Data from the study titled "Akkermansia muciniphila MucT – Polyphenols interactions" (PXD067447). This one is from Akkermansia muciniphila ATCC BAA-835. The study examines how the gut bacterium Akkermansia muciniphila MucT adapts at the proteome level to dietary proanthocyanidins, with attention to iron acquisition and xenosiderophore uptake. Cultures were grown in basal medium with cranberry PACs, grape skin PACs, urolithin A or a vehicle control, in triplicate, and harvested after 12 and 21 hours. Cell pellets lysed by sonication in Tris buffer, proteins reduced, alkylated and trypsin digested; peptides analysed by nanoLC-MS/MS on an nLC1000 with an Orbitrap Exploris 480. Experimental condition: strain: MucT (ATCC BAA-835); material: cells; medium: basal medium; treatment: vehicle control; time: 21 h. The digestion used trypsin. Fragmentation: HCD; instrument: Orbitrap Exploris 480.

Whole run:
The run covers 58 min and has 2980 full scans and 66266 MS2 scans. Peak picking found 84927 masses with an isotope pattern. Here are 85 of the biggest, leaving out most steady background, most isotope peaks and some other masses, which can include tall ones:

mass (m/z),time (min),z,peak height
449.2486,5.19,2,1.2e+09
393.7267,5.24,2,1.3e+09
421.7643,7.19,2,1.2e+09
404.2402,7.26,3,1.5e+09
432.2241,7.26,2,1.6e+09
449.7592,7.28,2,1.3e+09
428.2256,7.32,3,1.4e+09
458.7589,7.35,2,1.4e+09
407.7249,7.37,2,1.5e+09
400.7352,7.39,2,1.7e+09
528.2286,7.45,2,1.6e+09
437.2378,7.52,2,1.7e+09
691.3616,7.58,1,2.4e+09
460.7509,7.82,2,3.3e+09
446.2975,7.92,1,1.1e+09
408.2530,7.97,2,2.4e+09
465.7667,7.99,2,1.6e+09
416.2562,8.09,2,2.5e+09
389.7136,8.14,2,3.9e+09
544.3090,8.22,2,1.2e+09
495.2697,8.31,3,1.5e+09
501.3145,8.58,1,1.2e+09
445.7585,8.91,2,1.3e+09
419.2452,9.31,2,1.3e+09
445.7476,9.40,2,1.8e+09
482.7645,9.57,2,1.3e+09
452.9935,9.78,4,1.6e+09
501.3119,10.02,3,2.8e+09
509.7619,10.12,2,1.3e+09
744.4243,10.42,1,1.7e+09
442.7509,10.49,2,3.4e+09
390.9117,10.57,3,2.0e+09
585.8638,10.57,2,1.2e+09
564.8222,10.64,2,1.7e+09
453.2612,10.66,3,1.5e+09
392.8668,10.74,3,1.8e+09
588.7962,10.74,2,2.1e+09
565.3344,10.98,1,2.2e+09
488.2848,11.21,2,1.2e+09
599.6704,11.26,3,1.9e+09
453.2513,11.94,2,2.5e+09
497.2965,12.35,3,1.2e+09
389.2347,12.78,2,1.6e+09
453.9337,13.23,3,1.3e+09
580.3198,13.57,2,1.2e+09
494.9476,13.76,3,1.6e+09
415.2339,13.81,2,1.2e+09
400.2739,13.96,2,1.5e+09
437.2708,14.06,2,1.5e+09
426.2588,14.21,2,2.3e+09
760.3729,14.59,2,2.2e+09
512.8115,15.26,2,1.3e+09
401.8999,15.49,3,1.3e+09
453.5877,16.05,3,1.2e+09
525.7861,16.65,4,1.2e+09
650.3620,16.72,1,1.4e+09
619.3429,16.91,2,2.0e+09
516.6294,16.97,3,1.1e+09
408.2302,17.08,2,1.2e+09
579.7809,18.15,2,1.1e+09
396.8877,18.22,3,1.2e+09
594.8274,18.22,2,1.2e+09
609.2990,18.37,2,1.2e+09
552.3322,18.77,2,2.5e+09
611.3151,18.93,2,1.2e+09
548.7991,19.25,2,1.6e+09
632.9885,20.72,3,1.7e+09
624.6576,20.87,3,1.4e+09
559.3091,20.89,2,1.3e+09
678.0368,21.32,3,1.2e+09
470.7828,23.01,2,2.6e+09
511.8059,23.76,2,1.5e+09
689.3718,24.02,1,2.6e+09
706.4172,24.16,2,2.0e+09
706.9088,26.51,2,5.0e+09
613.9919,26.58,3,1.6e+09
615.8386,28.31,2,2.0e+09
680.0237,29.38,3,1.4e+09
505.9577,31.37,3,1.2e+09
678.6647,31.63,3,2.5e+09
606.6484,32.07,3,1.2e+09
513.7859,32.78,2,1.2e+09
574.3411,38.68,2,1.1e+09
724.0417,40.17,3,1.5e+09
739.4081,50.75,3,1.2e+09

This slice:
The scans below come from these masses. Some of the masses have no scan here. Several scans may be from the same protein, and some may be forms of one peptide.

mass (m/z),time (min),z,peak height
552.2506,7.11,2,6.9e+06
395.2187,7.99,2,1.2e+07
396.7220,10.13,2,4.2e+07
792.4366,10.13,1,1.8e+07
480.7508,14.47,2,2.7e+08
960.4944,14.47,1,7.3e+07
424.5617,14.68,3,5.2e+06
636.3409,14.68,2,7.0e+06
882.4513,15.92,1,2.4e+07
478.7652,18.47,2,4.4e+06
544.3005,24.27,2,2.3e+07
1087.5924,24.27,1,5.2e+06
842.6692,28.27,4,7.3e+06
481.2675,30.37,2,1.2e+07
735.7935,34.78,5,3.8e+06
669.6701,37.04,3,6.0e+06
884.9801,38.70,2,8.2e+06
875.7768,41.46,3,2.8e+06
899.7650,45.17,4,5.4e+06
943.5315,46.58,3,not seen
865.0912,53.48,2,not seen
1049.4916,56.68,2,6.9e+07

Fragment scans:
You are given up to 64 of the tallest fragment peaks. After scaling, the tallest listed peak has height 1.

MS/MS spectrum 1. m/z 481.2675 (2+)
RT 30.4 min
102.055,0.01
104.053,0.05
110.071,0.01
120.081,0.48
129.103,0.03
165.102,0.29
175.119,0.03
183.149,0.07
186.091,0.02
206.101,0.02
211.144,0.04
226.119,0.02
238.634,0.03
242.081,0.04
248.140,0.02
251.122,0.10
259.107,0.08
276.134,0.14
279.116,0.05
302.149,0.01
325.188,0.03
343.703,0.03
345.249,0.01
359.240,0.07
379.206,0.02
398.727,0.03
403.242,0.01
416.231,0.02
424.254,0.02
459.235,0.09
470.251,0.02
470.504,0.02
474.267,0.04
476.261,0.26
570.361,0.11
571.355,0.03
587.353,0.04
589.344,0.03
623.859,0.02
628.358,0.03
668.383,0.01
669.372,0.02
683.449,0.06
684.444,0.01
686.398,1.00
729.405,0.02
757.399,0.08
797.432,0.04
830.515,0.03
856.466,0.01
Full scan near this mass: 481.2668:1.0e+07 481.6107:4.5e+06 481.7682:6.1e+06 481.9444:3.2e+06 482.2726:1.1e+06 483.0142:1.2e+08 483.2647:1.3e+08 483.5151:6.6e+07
Ions assigned: imm. F 120.081, y1 175.119, int(PL-CO) 183.149, int(PL) 211.144, int(QP) 226.119, y4++ 238.634, a2 248.140, b2-NH3 259.107, b2 276.134, int(PGF) 302.149, y6++ 343.703, y3 379.206, y4-NH3 459.235, y4 476.261, y5 589.344, y6-NH3 669.372, y6 686.398, y7-NH3 797.432
Top hit: FQPLPGFR (98%)
Apparently also in the isolation window: VRFPAGEVIDIRA [z=3] - y3 359.240, b3 403.242, y4 474.267, y5 587.353, b6 628.358, b7 757.399, b8 856.466

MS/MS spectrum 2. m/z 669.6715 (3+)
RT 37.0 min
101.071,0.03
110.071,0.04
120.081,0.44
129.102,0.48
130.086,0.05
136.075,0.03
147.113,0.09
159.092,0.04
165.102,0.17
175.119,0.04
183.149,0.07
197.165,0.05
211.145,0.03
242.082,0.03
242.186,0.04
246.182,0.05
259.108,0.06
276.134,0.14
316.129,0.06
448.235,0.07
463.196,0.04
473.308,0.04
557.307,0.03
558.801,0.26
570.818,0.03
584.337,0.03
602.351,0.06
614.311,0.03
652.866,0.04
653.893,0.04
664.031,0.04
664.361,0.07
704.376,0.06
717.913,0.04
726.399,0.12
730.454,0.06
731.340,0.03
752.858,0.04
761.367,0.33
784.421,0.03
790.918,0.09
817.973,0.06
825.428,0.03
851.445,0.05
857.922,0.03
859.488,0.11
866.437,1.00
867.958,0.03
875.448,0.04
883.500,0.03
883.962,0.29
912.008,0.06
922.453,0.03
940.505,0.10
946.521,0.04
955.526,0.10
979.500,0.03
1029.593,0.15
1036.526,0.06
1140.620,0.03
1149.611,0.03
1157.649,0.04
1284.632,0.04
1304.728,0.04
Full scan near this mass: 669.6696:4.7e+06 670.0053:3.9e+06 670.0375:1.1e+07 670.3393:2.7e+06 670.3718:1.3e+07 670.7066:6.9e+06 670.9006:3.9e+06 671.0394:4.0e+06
Against scan 1, the neutral mass is about 1045.47 Da heavier. Shared peaks include that scan's b2 and y1. Shifted by that mass, divided by the ion's charge: that scan's y4++ to 761.367 (y14++ here), y6++ to 866.437 (y16++ here).
Ions assigned: imm. Q 101.071, imm. F 120.081, y1 175.119, b2-NH3 259.108, b2 276.134, y4 448.235, y14-NH3++ 752.858, y14++ 761.367, y16-NH3++ 857.922, y16++ 866.437
Top hit: FQPLPGFRDFAPADCAVR (90%)
Apparently also in the isolation window: KIWEFFQGIEKEGGIVK [z=3] - y1 147.113, b2 242.186, y2 246.182, y5 473.308, b4 557.307, y6 602.351, b5 704.376, b6 851.445, y8 859.488, b7 979.500, y10 1029.593, b8 1036.526, b9 1149.611, y11 1157.649, y12 1304.728

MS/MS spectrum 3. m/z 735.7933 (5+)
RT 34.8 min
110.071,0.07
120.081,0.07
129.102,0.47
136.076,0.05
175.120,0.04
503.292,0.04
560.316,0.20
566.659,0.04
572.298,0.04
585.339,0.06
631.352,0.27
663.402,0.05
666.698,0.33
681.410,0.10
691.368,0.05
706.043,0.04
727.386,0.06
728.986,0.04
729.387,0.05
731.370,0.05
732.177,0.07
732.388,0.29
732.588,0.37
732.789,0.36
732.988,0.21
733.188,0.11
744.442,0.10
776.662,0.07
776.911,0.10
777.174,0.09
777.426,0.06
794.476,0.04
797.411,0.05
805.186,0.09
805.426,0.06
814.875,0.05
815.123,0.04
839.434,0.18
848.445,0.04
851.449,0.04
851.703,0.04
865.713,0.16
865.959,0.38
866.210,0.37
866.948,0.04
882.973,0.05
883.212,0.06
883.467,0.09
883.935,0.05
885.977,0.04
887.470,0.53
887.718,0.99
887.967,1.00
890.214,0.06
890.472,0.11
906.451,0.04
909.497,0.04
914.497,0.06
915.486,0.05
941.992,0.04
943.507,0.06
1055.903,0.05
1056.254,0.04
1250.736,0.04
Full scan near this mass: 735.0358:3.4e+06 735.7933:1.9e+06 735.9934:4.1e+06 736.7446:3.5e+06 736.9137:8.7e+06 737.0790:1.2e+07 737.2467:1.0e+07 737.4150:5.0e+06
Ions assigned: imm. F 120.081, y1 175.120, y5 503.292, y15+++ 566.659, b6 572.298, y18+++ 666.698, prec-H2O^5 732.177, prec-NH3^5 732.388, prec-NH3^5 M+1 732.588, prec-NH3^5 M+2 732.789, prec-NH3^5 M+3 732.988, b15++ 839.434, y9 943.507
Top hit: KSGGELPTQLFRFTDQGDRDITIRPELTASLGR (60%)

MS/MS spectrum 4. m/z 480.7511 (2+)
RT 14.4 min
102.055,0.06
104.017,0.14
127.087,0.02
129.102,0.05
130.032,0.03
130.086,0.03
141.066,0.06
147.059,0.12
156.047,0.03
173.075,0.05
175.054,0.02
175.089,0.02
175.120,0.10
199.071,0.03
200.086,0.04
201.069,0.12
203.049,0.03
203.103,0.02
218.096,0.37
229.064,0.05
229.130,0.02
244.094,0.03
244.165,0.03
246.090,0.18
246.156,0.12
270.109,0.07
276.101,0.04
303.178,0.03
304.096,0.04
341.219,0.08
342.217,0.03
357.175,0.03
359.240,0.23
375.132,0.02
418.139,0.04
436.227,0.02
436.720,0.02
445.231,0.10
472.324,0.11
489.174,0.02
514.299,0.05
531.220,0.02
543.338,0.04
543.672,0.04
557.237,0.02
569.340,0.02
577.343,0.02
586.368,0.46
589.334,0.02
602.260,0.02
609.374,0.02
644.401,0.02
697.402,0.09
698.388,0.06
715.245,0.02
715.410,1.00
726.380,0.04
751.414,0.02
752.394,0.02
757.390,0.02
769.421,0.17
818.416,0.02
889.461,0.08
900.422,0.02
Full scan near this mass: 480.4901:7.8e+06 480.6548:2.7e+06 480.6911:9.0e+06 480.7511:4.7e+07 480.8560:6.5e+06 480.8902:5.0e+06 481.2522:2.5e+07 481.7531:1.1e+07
Ions assigned: y1 175.120, y2-NH3 229.130, y2 246.156, int(NIL) 341.219, y3-NH3 342.217, y3 359.240, b3 375.132, y4 472.324, b4 489.174, y5-NH3 569.340, y5 586.368, b5 602.260
Top hit: QMDNILAR (95%)

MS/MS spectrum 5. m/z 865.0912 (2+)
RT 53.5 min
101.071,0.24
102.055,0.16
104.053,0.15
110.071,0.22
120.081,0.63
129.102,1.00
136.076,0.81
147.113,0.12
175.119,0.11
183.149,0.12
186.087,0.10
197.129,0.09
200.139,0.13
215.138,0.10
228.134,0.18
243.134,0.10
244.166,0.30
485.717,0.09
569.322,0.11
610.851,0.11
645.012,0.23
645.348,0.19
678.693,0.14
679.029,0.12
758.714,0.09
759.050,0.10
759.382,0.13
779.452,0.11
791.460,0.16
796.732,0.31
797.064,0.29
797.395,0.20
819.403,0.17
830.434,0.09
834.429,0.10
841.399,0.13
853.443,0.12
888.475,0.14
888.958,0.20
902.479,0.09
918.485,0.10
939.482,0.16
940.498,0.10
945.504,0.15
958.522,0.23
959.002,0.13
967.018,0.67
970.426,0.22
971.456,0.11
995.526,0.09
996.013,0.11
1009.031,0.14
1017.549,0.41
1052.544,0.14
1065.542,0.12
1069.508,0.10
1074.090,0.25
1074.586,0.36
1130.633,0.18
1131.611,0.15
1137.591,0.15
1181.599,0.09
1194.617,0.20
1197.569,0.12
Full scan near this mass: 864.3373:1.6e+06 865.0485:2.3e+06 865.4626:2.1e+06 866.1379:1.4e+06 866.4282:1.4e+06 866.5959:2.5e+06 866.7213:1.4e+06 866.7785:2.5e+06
Ions assigned: nothing assigned
Top hit: none found

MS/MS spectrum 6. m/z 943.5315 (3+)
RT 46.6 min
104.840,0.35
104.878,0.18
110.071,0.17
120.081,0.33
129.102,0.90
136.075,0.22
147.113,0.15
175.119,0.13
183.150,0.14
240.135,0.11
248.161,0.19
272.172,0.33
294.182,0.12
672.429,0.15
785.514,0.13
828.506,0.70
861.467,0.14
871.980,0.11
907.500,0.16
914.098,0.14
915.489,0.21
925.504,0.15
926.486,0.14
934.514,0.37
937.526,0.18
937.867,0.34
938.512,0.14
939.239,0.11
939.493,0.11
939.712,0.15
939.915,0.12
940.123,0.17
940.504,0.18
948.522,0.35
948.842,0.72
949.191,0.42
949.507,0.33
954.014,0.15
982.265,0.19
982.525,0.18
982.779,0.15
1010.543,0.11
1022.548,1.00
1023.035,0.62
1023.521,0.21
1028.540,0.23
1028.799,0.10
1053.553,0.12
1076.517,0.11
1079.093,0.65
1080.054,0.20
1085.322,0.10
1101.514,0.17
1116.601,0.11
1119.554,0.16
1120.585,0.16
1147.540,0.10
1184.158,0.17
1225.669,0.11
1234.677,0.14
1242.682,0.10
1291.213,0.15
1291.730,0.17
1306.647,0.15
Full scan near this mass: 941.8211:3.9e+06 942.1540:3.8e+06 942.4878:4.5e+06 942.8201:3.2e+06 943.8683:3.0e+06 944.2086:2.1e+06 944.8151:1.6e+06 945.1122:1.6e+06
Ions assigned: y1-H2O 129.102, imm. Y 136.075, y1 147.113, y2 248.161, y6 672.429, y7 785.514, b16++ 871.980, b17++ 915.489, prec-H2O+++ 937.526, prec-NH3+++ 937.867, b19++ 1022.548, b20++ 1079.093, b22++ 1184.158, b23-H2O++ 1225.669, b23++ 1234.677, b24++ 1291.213
Top hit: RAEVLAIVSALRDQGYSVDLPLTLTK (90%)

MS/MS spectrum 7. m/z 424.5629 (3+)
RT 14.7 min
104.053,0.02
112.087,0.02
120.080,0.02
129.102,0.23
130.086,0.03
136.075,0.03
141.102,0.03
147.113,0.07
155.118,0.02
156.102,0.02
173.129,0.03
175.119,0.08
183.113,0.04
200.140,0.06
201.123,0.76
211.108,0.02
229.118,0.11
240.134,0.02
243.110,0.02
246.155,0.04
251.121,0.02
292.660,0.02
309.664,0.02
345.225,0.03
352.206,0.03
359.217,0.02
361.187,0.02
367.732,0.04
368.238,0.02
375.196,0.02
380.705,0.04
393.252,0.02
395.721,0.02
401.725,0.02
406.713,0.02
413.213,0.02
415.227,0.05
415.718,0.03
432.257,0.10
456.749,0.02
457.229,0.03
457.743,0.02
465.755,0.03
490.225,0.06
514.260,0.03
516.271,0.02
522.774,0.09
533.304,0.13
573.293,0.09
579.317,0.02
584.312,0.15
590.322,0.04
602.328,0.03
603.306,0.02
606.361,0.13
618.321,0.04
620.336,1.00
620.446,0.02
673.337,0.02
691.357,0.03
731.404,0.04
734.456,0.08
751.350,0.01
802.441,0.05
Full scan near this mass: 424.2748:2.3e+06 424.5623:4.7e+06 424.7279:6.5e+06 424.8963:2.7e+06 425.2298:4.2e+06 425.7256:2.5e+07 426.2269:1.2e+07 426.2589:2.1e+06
Ions assigned: imm. R-NH3 112.087, y1 175.119, a2 200.140, b2-NH3 211.108, y2 246.155, y5++ 309.664, y3 375.196, y7++ 401.725, y8-H2O++ 456.749, y8++ 465.755, y4 490.225, y9-NH3++ 514.260, y9++ 522.774, y10++ 579.317, y5 618.321, y6 731.404, y7 802.441
Top hit: NLNQALKDEAR (90%)
Apparently also in the isolation window: DISTSGIR [z=2] - b2 229.118, y3 345.225, y4 432.257, y5 533.304, y6 620.336

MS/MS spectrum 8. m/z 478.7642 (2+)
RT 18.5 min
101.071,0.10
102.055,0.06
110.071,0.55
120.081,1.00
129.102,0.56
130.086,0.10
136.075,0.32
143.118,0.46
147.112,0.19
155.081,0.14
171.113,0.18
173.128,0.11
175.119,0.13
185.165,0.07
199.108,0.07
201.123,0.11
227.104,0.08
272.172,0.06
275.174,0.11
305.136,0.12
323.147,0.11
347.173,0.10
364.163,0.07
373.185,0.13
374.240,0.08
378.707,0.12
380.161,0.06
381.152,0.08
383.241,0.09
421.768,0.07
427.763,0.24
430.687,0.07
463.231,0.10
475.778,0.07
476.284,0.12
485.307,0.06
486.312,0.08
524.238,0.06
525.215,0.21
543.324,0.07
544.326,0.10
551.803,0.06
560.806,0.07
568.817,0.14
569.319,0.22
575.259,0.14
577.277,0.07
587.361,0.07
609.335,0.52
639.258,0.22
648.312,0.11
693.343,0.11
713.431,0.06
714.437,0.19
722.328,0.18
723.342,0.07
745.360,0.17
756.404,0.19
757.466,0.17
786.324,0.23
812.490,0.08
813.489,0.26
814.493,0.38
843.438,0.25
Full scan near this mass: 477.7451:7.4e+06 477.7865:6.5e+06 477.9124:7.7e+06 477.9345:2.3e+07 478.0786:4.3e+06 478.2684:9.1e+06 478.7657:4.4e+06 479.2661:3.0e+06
Ions assigned: imm. E 102.055, imm. H 110.071, imm. F 120.081, y1-H2O 129.102, y1-NH3 130.086, y1 147.112, a2 173.128, b2 201.123, b6-H2O++ 347.173, int(PEH) 364.163, y6++ 378.707, y3 383.241, int(PEHV) 463.231, y5 609.335, b6-H2O 693.343, y6 756.404, y7 843.438
Top hit: LSFPEHVK (98%)

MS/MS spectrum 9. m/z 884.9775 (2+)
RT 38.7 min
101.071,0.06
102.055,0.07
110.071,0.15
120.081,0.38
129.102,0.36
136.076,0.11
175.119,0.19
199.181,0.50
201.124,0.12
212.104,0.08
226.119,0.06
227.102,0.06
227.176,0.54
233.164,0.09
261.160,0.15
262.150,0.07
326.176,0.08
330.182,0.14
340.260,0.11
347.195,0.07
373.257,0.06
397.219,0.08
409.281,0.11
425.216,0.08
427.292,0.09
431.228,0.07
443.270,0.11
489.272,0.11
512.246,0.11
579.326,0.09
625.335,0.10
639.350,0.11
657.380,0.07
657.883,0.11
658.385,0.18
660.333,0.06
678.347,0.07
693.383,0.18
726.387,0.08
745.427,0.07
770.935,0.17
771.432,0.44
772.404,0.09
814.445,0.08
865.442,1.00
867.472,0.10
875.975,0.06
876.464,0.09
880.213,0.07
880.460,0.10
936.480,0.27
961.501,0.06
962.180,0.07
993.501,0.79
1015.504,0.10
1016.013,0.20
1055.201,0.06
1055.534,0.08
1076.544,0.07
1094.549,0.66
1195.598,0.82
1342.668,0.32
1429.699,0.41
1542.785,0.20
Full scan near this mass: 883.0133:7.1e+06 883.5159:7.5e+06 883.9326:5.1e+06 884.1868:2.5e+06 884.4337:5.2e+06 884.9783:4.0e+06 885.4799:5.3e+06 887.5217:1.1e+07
Ions assigned: imm. E 102.055, imm. F 120.081, imm. Y 136.076, y1 175.119, a2 199.181, int(LS) 201.124, int(GAP) 226.119, int(PE) 227.102, b2 227.176, y2 262.150, b3 340.260, b4-H2O 409.281, y3 425.216, b4 427.292, y5 639.350, y7 865.442, prec-H2O++ 875.975, prec-NH3++ 876.464, y8 936.480, y9 993.501, y10-H2O 1076.544, y10 1094.549, y11 1195.598, y12 1342.668, y13 1429.699, y14 1542.785
Top hit: LILSFTTGAPETLYSR (99%)

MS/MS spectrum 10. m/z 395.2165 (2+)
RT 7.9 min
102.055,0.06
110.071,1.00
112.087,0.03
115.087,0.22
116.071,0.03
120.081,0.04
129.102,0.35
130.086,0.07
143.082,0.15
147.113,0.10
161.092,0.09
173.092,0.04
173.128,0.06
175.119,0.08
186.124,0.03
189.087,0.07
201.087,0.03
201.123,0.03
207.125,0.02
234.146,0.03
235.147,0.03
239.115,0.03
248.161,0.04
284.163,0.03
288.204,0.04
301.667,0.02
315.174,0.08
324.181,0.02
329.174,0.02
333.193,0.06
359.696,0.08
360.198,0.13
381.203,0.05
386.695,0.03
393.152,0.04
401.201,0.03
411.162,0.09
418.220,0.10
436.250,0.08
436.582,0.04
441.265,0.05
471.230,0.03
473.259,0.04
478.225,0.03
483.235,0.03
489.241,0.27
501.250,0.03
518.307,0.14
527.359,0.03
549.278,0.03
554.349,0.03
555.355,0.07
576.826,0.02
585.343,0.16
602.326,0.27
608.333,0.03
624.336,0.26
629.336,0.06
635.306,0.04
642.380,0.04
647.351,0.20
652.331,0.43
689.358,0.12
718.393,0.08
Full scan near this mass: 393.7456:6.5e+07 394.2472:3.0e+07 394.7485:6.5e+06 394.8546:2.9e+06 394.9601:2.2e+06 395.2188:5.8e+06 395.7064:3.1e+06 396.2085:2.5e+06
Ions assigned: imm. E 102.055, a2 115.087, y1-H2O 129.102, y1-NH3 130.086, b2 143.082, y1 147.113, y5-H2O++ 315.174, y5++ 324.181, y2 333.193, y6++ 359.696, y4 518.307, y5-H2O 629.336, y5 647.351, y6 718.393
Top hit: AAEGKWK (98%)
Apparently also in the isolation window: TSIEQGR [z=2] - y1 175.119, b2 189.087, y3 360.198, y4 489.241, y5 602.326, y6 689.358

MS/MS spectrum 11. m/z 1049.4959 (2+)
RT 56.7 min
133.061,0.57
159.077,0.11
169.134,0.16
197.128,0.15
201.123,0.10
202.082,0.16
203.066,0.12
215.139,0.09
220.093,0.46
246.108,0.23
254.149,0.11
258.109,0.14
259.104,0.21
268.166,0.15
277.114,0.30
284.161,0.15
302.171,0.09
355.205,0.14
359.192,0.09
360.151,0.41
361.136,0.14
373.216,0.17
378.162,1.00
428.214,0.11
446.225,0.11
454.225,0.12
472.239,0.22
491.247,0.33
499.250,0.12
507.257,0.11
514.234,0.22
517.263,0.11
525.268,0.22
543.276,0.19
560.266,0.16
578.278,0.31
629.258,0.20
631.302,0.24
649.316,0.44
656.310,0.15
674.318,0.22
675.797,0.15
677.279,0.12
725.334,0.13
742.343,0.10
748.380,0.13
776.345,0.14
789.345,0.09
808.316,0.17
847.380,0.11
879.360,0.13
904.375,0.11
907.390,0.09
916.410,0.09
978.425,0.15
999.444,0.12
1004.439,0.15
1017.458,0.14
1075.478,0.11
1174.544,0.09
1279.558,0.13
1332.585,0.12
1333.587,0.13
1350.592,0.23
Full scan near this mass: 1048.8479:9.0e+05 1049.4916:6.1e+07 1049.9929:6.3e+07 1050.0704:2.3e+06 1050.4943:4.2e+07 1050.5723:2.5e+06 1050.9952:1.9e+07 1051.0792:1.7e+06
Ions assigned: y1 133.061, int(AS) 159.077, int(PV-CO) 169.134, int(PV) 197.128, int(SL) 201.123, y2-H2O 202.082, y2-NH3 203.066, int(LT) 215.139, y2 220.093, int(TGS) 246.108, b3-H2O 258.109, y3-H2O 259.104, int(PVA) 268.166, y3 277.114, int(SPV) 284.161, int(SLT) 302.171, int(SLTG) 359.192, y4-H2O 360.151, y4-NH3 361.136, y4 378.162, b5 472.239, y5 491.247, int(PVAMD) 514.234, b6-H2O 525.268, b6 543.276, y6-H2O 560.266, y6 578.278, int(PVAMDD) 629.258, y7-H2O 631.302, y7 649.316, b7-H2O 656.310, b7 674.318, y8 748.380, b8 789.345, b9 904.375, b10-H2O 999.444, b10 1017.458, b12 1279.558, b13-H2O 1332.585, b13-H2O M+1 1333.587, b13 1350.592
Top hit: TSSPVAMDDLFDAVASLTGSN (90%)

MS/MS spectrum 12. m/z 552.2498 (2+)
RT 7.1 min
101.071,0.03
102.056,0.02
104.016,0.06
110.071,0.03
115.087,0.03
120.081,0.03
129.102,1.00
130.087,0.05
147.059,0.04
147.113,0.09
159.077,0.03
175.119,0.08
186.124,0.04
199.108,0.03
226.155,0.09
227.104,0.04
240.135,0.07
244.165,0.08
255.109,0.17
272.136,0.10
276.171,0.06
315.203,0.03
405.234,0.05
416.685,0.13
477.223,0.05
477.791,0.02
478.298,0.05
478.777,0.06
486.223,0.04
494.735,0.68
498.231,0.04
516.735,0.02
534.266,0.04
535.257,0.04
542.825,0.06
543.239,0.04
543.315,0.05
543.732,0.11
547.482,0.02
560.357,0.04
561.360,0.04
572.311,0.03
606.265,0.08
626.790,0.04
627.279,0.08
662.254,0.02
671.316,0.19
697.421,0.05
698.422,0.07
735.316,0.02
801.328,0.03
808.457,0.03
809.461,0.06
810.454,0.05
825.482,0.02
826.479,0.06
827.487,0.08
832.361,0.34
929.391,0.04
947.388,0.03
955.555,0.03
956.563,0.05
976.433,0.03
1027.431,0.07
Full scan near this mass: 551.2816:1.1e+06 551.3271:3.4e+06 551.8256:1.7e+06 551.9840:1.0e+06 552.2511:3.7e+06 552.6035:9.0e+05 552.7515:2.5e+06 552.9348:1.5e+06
Ions assigned: imm. Q 101.071, imm. E 102.056, y1 175.119, b2-NH3 255.109, b2 272.136, y6++ 416.685, y3 477.223, y7-NH3++ 486.223, y7++ 494.735, b4 498.231, prec-H2O++ 543.239, prec-NH3++ 543.732, y4 606.265, b5 627.279, y5 735.316, b6 801.328, y6 832.361, b7 929.391
Top hit: DRPEEC[+71.0371]QR (90%)

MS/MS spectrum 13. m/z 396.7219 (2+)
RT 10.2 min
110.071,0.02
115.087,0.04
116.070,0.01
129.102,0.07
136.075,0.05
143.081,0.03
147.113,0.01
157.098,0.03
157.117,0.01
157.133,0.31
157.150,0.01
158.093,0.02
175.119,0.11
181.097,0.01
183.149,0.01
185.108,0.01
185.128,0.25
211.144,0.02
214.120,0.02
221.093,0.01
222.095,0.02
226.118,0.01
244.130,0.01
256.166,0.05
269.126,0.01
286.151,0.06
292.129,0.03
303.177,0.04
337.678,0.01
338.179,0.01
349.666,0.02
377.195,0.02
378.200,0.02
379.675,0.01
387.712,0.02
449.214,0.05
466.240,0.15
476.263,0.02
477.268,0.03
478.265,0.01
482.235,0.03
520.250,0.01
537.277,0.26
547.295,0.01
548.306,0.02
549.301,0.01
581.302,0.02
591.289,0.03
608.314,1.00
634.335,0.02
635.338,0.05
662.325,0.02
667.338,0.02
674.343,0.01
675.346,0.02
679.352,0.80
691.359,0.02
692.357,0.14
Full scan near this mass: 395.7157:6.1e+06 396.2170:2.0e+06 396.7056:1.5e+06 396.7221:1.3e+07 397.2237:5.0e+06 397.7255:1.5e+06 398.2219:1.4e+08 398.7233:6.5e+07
Ions assigned: int(AA-CO) 115.087, imm. Y 136.075, int(AA) 143.081, a2 157.133, y1-NH3 158.093, y1 175.119, b2 185.128, int(AAA) 214.120, b3 256.166, y2-NH3 286.151, int(YQ) 292.129, y2 303.177, y3-NH3 449.214, y3 466.240, y4-NH3 520.250, y4 537.277, y5-NH3 591.289, y5 608.314, y6-NH3 662.325, y6 679.352
Top hit: IAAAYQR (99%)
Apparently also in the isolation window: VGSAVMAR [z=2] - b2 157.098, b3 244.130, y3 377.195, y4 476.263, y6 634.335, y7 691.359

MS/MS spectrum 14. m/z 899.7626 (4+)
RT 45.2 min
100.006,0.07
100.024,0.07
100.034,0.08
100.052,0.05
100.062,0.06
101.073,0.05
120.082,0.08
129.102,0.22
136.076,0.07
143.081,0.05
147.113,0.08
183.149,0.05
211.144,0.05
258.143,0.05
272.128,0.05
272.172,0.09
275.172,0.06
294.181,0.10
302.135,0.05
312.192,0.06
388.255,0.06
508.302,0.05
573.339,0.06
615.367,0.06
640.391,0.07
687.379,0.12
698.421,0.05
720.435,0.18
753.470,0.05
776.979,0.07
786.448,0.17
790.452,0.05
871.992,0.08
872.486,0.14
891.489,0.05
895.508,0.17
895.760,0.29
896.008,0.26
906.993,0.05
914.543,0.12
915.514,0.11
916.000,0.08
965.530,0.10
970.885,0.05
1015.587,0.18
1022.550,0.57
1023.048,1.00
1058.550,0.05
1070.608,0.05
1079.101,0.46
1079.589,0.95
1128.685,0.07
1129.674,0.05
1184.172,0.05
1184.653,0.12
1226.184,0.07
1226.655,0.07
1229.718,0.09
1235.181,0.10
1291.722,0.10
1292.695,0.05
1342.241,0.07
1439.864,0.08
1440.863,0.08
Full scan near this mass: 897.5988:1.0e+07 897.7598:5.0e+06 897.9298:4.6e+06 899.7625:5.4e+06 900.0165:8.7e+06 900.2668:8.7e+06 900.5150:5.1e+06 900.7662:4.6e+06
Compared with scan 6, the neutral mass is about 767.45 Da heavier. Recurring here: that scan's b16++, b19++, b20++, b22++ and y1. Shifted by that mass: scan 6's y2 to 1015.587 (y9 here), y6 to 1439.864 (y13 here).
Ions assigned: imm. Q 101.073, y1-H2O 129.102, imm. Y 136.076, y1 147.113, int(LP-CO) 183.149, int(LP) 211.144, y2-NH3 258.143, y2 275.172, int(PLT-H2O) 294.181, int(SVD) 302.135, int(PLT) 312.192, y3 388.255, y9++ 508.302, y5 573.339, y11++ 615.367, b12++ 640.391, y6 687.379, y13++ 720.435, b7 753.470, y14++ 776.979, y7 786.448, b15++ 790.452, b16++ 871.992, b16++ M+1 872.486, prec-NH3++++ 895.508, prec-NH3++++ M+1 895.760, prec-NH3++++ M+2 896.008, b17-NH3++ 906.993, y8 914.543, b17++ 915.514, y9 1015.587, b19++ 1022.550, b19++ M+1 1023.048, b20++ 1079.101, y10 1128.685, b22++ 1184.172, b23-NH3++ 1226.184, y11 1229.718, y13 1439.864, y13 M+1 1440.863
Top hit: RAEVLAIVSALRDQGYSVDLPLTLTKVNGQLQK (99%)

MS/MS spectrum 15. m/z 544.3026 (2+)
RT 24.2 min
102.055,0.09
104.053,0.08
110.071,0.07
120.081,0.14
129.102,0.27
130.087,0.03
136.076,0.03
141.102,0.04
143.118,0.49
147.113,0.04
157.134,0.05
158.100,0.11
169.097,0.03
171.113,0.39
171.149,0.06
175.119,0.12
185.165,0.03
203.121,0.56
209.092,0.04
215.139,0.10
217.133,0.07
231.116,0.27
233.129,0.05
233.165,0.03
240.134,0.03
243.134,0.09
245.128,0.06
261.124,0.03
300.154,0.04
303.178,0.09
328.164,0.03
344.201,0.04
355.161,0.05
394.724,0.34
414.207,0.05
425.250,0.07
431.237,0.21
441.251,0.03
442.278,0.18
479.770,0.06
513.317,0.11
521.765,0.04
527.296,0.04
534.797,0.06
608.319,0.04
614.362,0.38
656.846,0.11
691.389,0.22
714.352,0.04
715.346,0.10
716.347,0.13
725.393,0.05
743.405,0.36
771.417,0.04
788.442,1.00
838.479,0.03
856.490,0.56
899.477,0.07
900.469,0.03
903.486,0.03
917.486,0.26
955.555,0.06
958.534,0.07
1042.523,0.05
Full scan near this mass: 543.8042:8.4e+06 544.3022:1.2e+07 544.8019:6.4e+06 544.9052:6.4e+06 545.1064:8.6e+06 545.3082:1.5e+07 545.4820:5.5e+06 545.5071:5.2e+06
Ions assigned: imm. E 102.055, imm. F 120.081, a2 143.118, b2 171.113, y1 175.119, int(PF-CO) 217.133, int(PF) 245.128, b3 300.154, y2 303.178, y6++ 394.724, y3-NH3 414.207, y3 431.237, y4-NH3 527.296, y5 691.389, y6-NH3 771.417, y6 788.442, y7-H2O 899.477, y7 917.486
Top hit: AVEPFLQQR (90%)

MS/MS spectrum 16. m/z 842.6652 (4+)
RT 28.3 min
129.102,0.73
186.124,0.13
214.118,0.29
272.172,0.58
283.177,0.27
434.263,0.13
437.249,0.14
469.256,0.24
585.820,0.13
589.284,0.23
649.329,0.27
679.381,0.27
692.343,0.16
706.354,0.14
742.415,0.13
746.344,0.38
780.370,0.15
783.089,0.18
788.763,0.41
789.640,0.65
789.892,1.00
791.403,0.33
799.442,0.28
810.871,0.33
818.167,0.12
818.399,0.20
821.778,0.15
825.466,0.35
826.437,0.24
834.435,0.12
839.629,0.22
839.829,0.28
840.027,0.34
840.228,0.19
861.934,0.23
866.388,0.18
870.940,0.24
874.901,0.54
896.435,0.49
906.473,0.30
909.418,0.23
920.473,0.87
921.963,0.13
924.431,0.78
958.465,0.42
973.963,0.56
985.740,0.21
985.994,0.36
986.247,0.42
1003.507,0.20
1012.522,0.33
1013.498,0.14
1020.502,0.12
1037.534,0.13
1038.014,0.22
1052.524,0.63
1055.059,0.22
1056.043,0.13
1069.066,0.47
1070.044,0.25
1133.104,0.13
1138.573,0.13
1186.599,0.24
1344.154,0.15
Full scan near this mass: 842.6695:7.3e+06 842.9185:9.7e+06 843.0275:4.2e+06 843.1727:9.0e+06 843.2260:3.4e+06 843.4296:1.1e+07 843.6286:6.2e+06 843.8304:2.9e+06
Ions assigned: nothing assigned
Top hit: no reliable match

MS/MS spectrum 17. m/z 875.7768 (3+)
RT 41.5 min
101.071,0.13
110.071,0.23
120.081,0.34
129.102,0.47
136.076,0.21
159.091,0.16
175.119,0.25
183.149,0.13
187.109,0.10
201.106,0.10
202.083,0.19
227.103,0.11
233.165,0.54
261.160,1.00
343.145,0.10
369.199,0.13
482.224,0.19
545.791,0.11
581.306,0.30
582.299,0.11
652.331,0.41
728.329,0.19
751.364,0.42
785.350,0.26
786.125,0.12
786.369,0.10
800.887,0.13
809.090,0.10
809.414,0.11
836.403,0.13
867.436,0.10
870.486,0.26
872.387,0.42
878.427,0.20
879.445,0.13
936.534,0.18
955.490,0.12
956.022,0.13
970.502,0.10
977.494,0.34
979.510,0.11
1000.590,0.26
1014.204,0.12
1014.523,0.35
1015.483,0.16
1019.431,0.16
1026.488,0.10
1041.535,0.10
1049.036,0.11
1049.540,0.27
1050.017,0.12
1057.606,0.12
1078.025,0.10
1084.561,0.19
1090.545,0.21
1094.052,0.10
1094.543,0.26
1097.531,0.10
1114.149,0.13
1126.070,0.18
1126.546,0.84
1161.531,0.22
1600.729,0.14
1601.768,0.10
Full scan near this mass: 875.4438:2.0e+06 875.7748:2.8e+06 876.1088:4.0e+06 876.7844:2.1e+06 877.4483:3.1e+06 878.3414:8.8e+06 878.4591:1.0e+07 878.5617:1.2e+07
Ions assigned: nothing assigned
Top hit: unknown

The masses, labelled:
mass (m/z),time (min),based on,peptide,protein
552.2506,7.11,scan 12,DRPEEC[+71.0371]QR,Histidine--tRNA ligase (B2UKU8)
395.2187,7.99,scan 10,AAEGKWK,DNA polymerase III delta' subunit (B2UPH2)
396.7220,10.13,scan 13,IAAAYQR,Histidine--tRNA ligase (B2UKU8)
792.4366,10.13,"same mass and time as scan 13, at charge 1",IAAAYQR,Histidine--tRNA ligase (B2UKU8)
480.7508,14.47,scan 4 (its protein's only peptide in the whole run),QMDNILAR,DNA-binding protein (A0AAX0WRK6) (rests on one peptide)
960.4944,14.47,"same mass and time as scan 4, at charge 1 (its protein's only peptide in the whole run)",QMDNILAR,DNA-binding protein (A0AAX0WRK6) (rests on one peptide)
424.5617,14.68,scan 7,NLNQALKDEAR,DNA polymerase III delta' subunit (B2UPH2)
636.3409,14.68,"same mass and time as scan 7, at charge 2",NLNQALKDEAR,DNA polymerase III delta' subunit (B2UPH2)
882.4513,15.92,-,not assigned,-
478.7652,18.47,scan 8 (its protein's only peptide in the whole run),LSFPEHVK,Uncharacterized protein (B2UKW5) (rests on one peptide)
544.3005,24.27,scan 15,AVEPFLQQR,DNA polymerase III delta' subunit (B2UPH2)
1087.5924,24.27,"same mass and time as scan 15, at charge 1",AVEPFLQQR,DNA polymerase III delta' subunit (B2UPH2)
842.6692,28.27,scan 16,not assigned,-
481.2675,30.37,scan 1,FQPLPGFR,Histidine--tRNA ligase (B2UKU8)
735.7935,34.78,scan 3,KSGGELPTQLFRFTDQGDRDITIRPELTASLGR (uncertain),"Histidine--tRNA ligase (B2UKU8), if the peptide is right"
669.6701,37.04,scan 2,FQPLPGFRDFAPADCAVR,Histidine--tRNA ligase (B2UKU8)
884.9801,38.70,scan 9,LILSFTTGAPETLYSR,NAD(P)H dehydrogenase (Quinone) (B2UN16)
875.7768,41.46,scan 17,not assigned,-
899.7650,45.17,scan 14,RAEVLAIVSALRDQGYSVDLPLTLTKVNGQLQK,Histidine--tRNA ligase (B2UKU8)
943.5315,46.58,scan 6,RAEVLAIVSALRDQGYSVDLPLTLTK,Histidine--tRNA ligase (B2UKU8)
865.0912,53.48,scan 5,not assigned,-
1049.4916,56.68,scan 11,TSSPVAMDDLFDAVASLTGSN,Histidine--tRNA ligase (B2UKU8)

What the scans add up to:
- Scans 1, 2, 6, 11, 12, 13 and 14: 7 peptides of Histidine--tRNA ligase (Amuc_1397, B2UKU8). These scans cover residues 6-23, 89-95, 197-204, 344-376 and 404-424 of its 424 residues. Scan 3 may belong here too.
- Scans 7, 10 and 15: 3 peptides of DNA polymerase III delta' subunit (Amuc_0612, B2UPH2). These scans cover residues 81-96 and 203-213 of its 322 residues.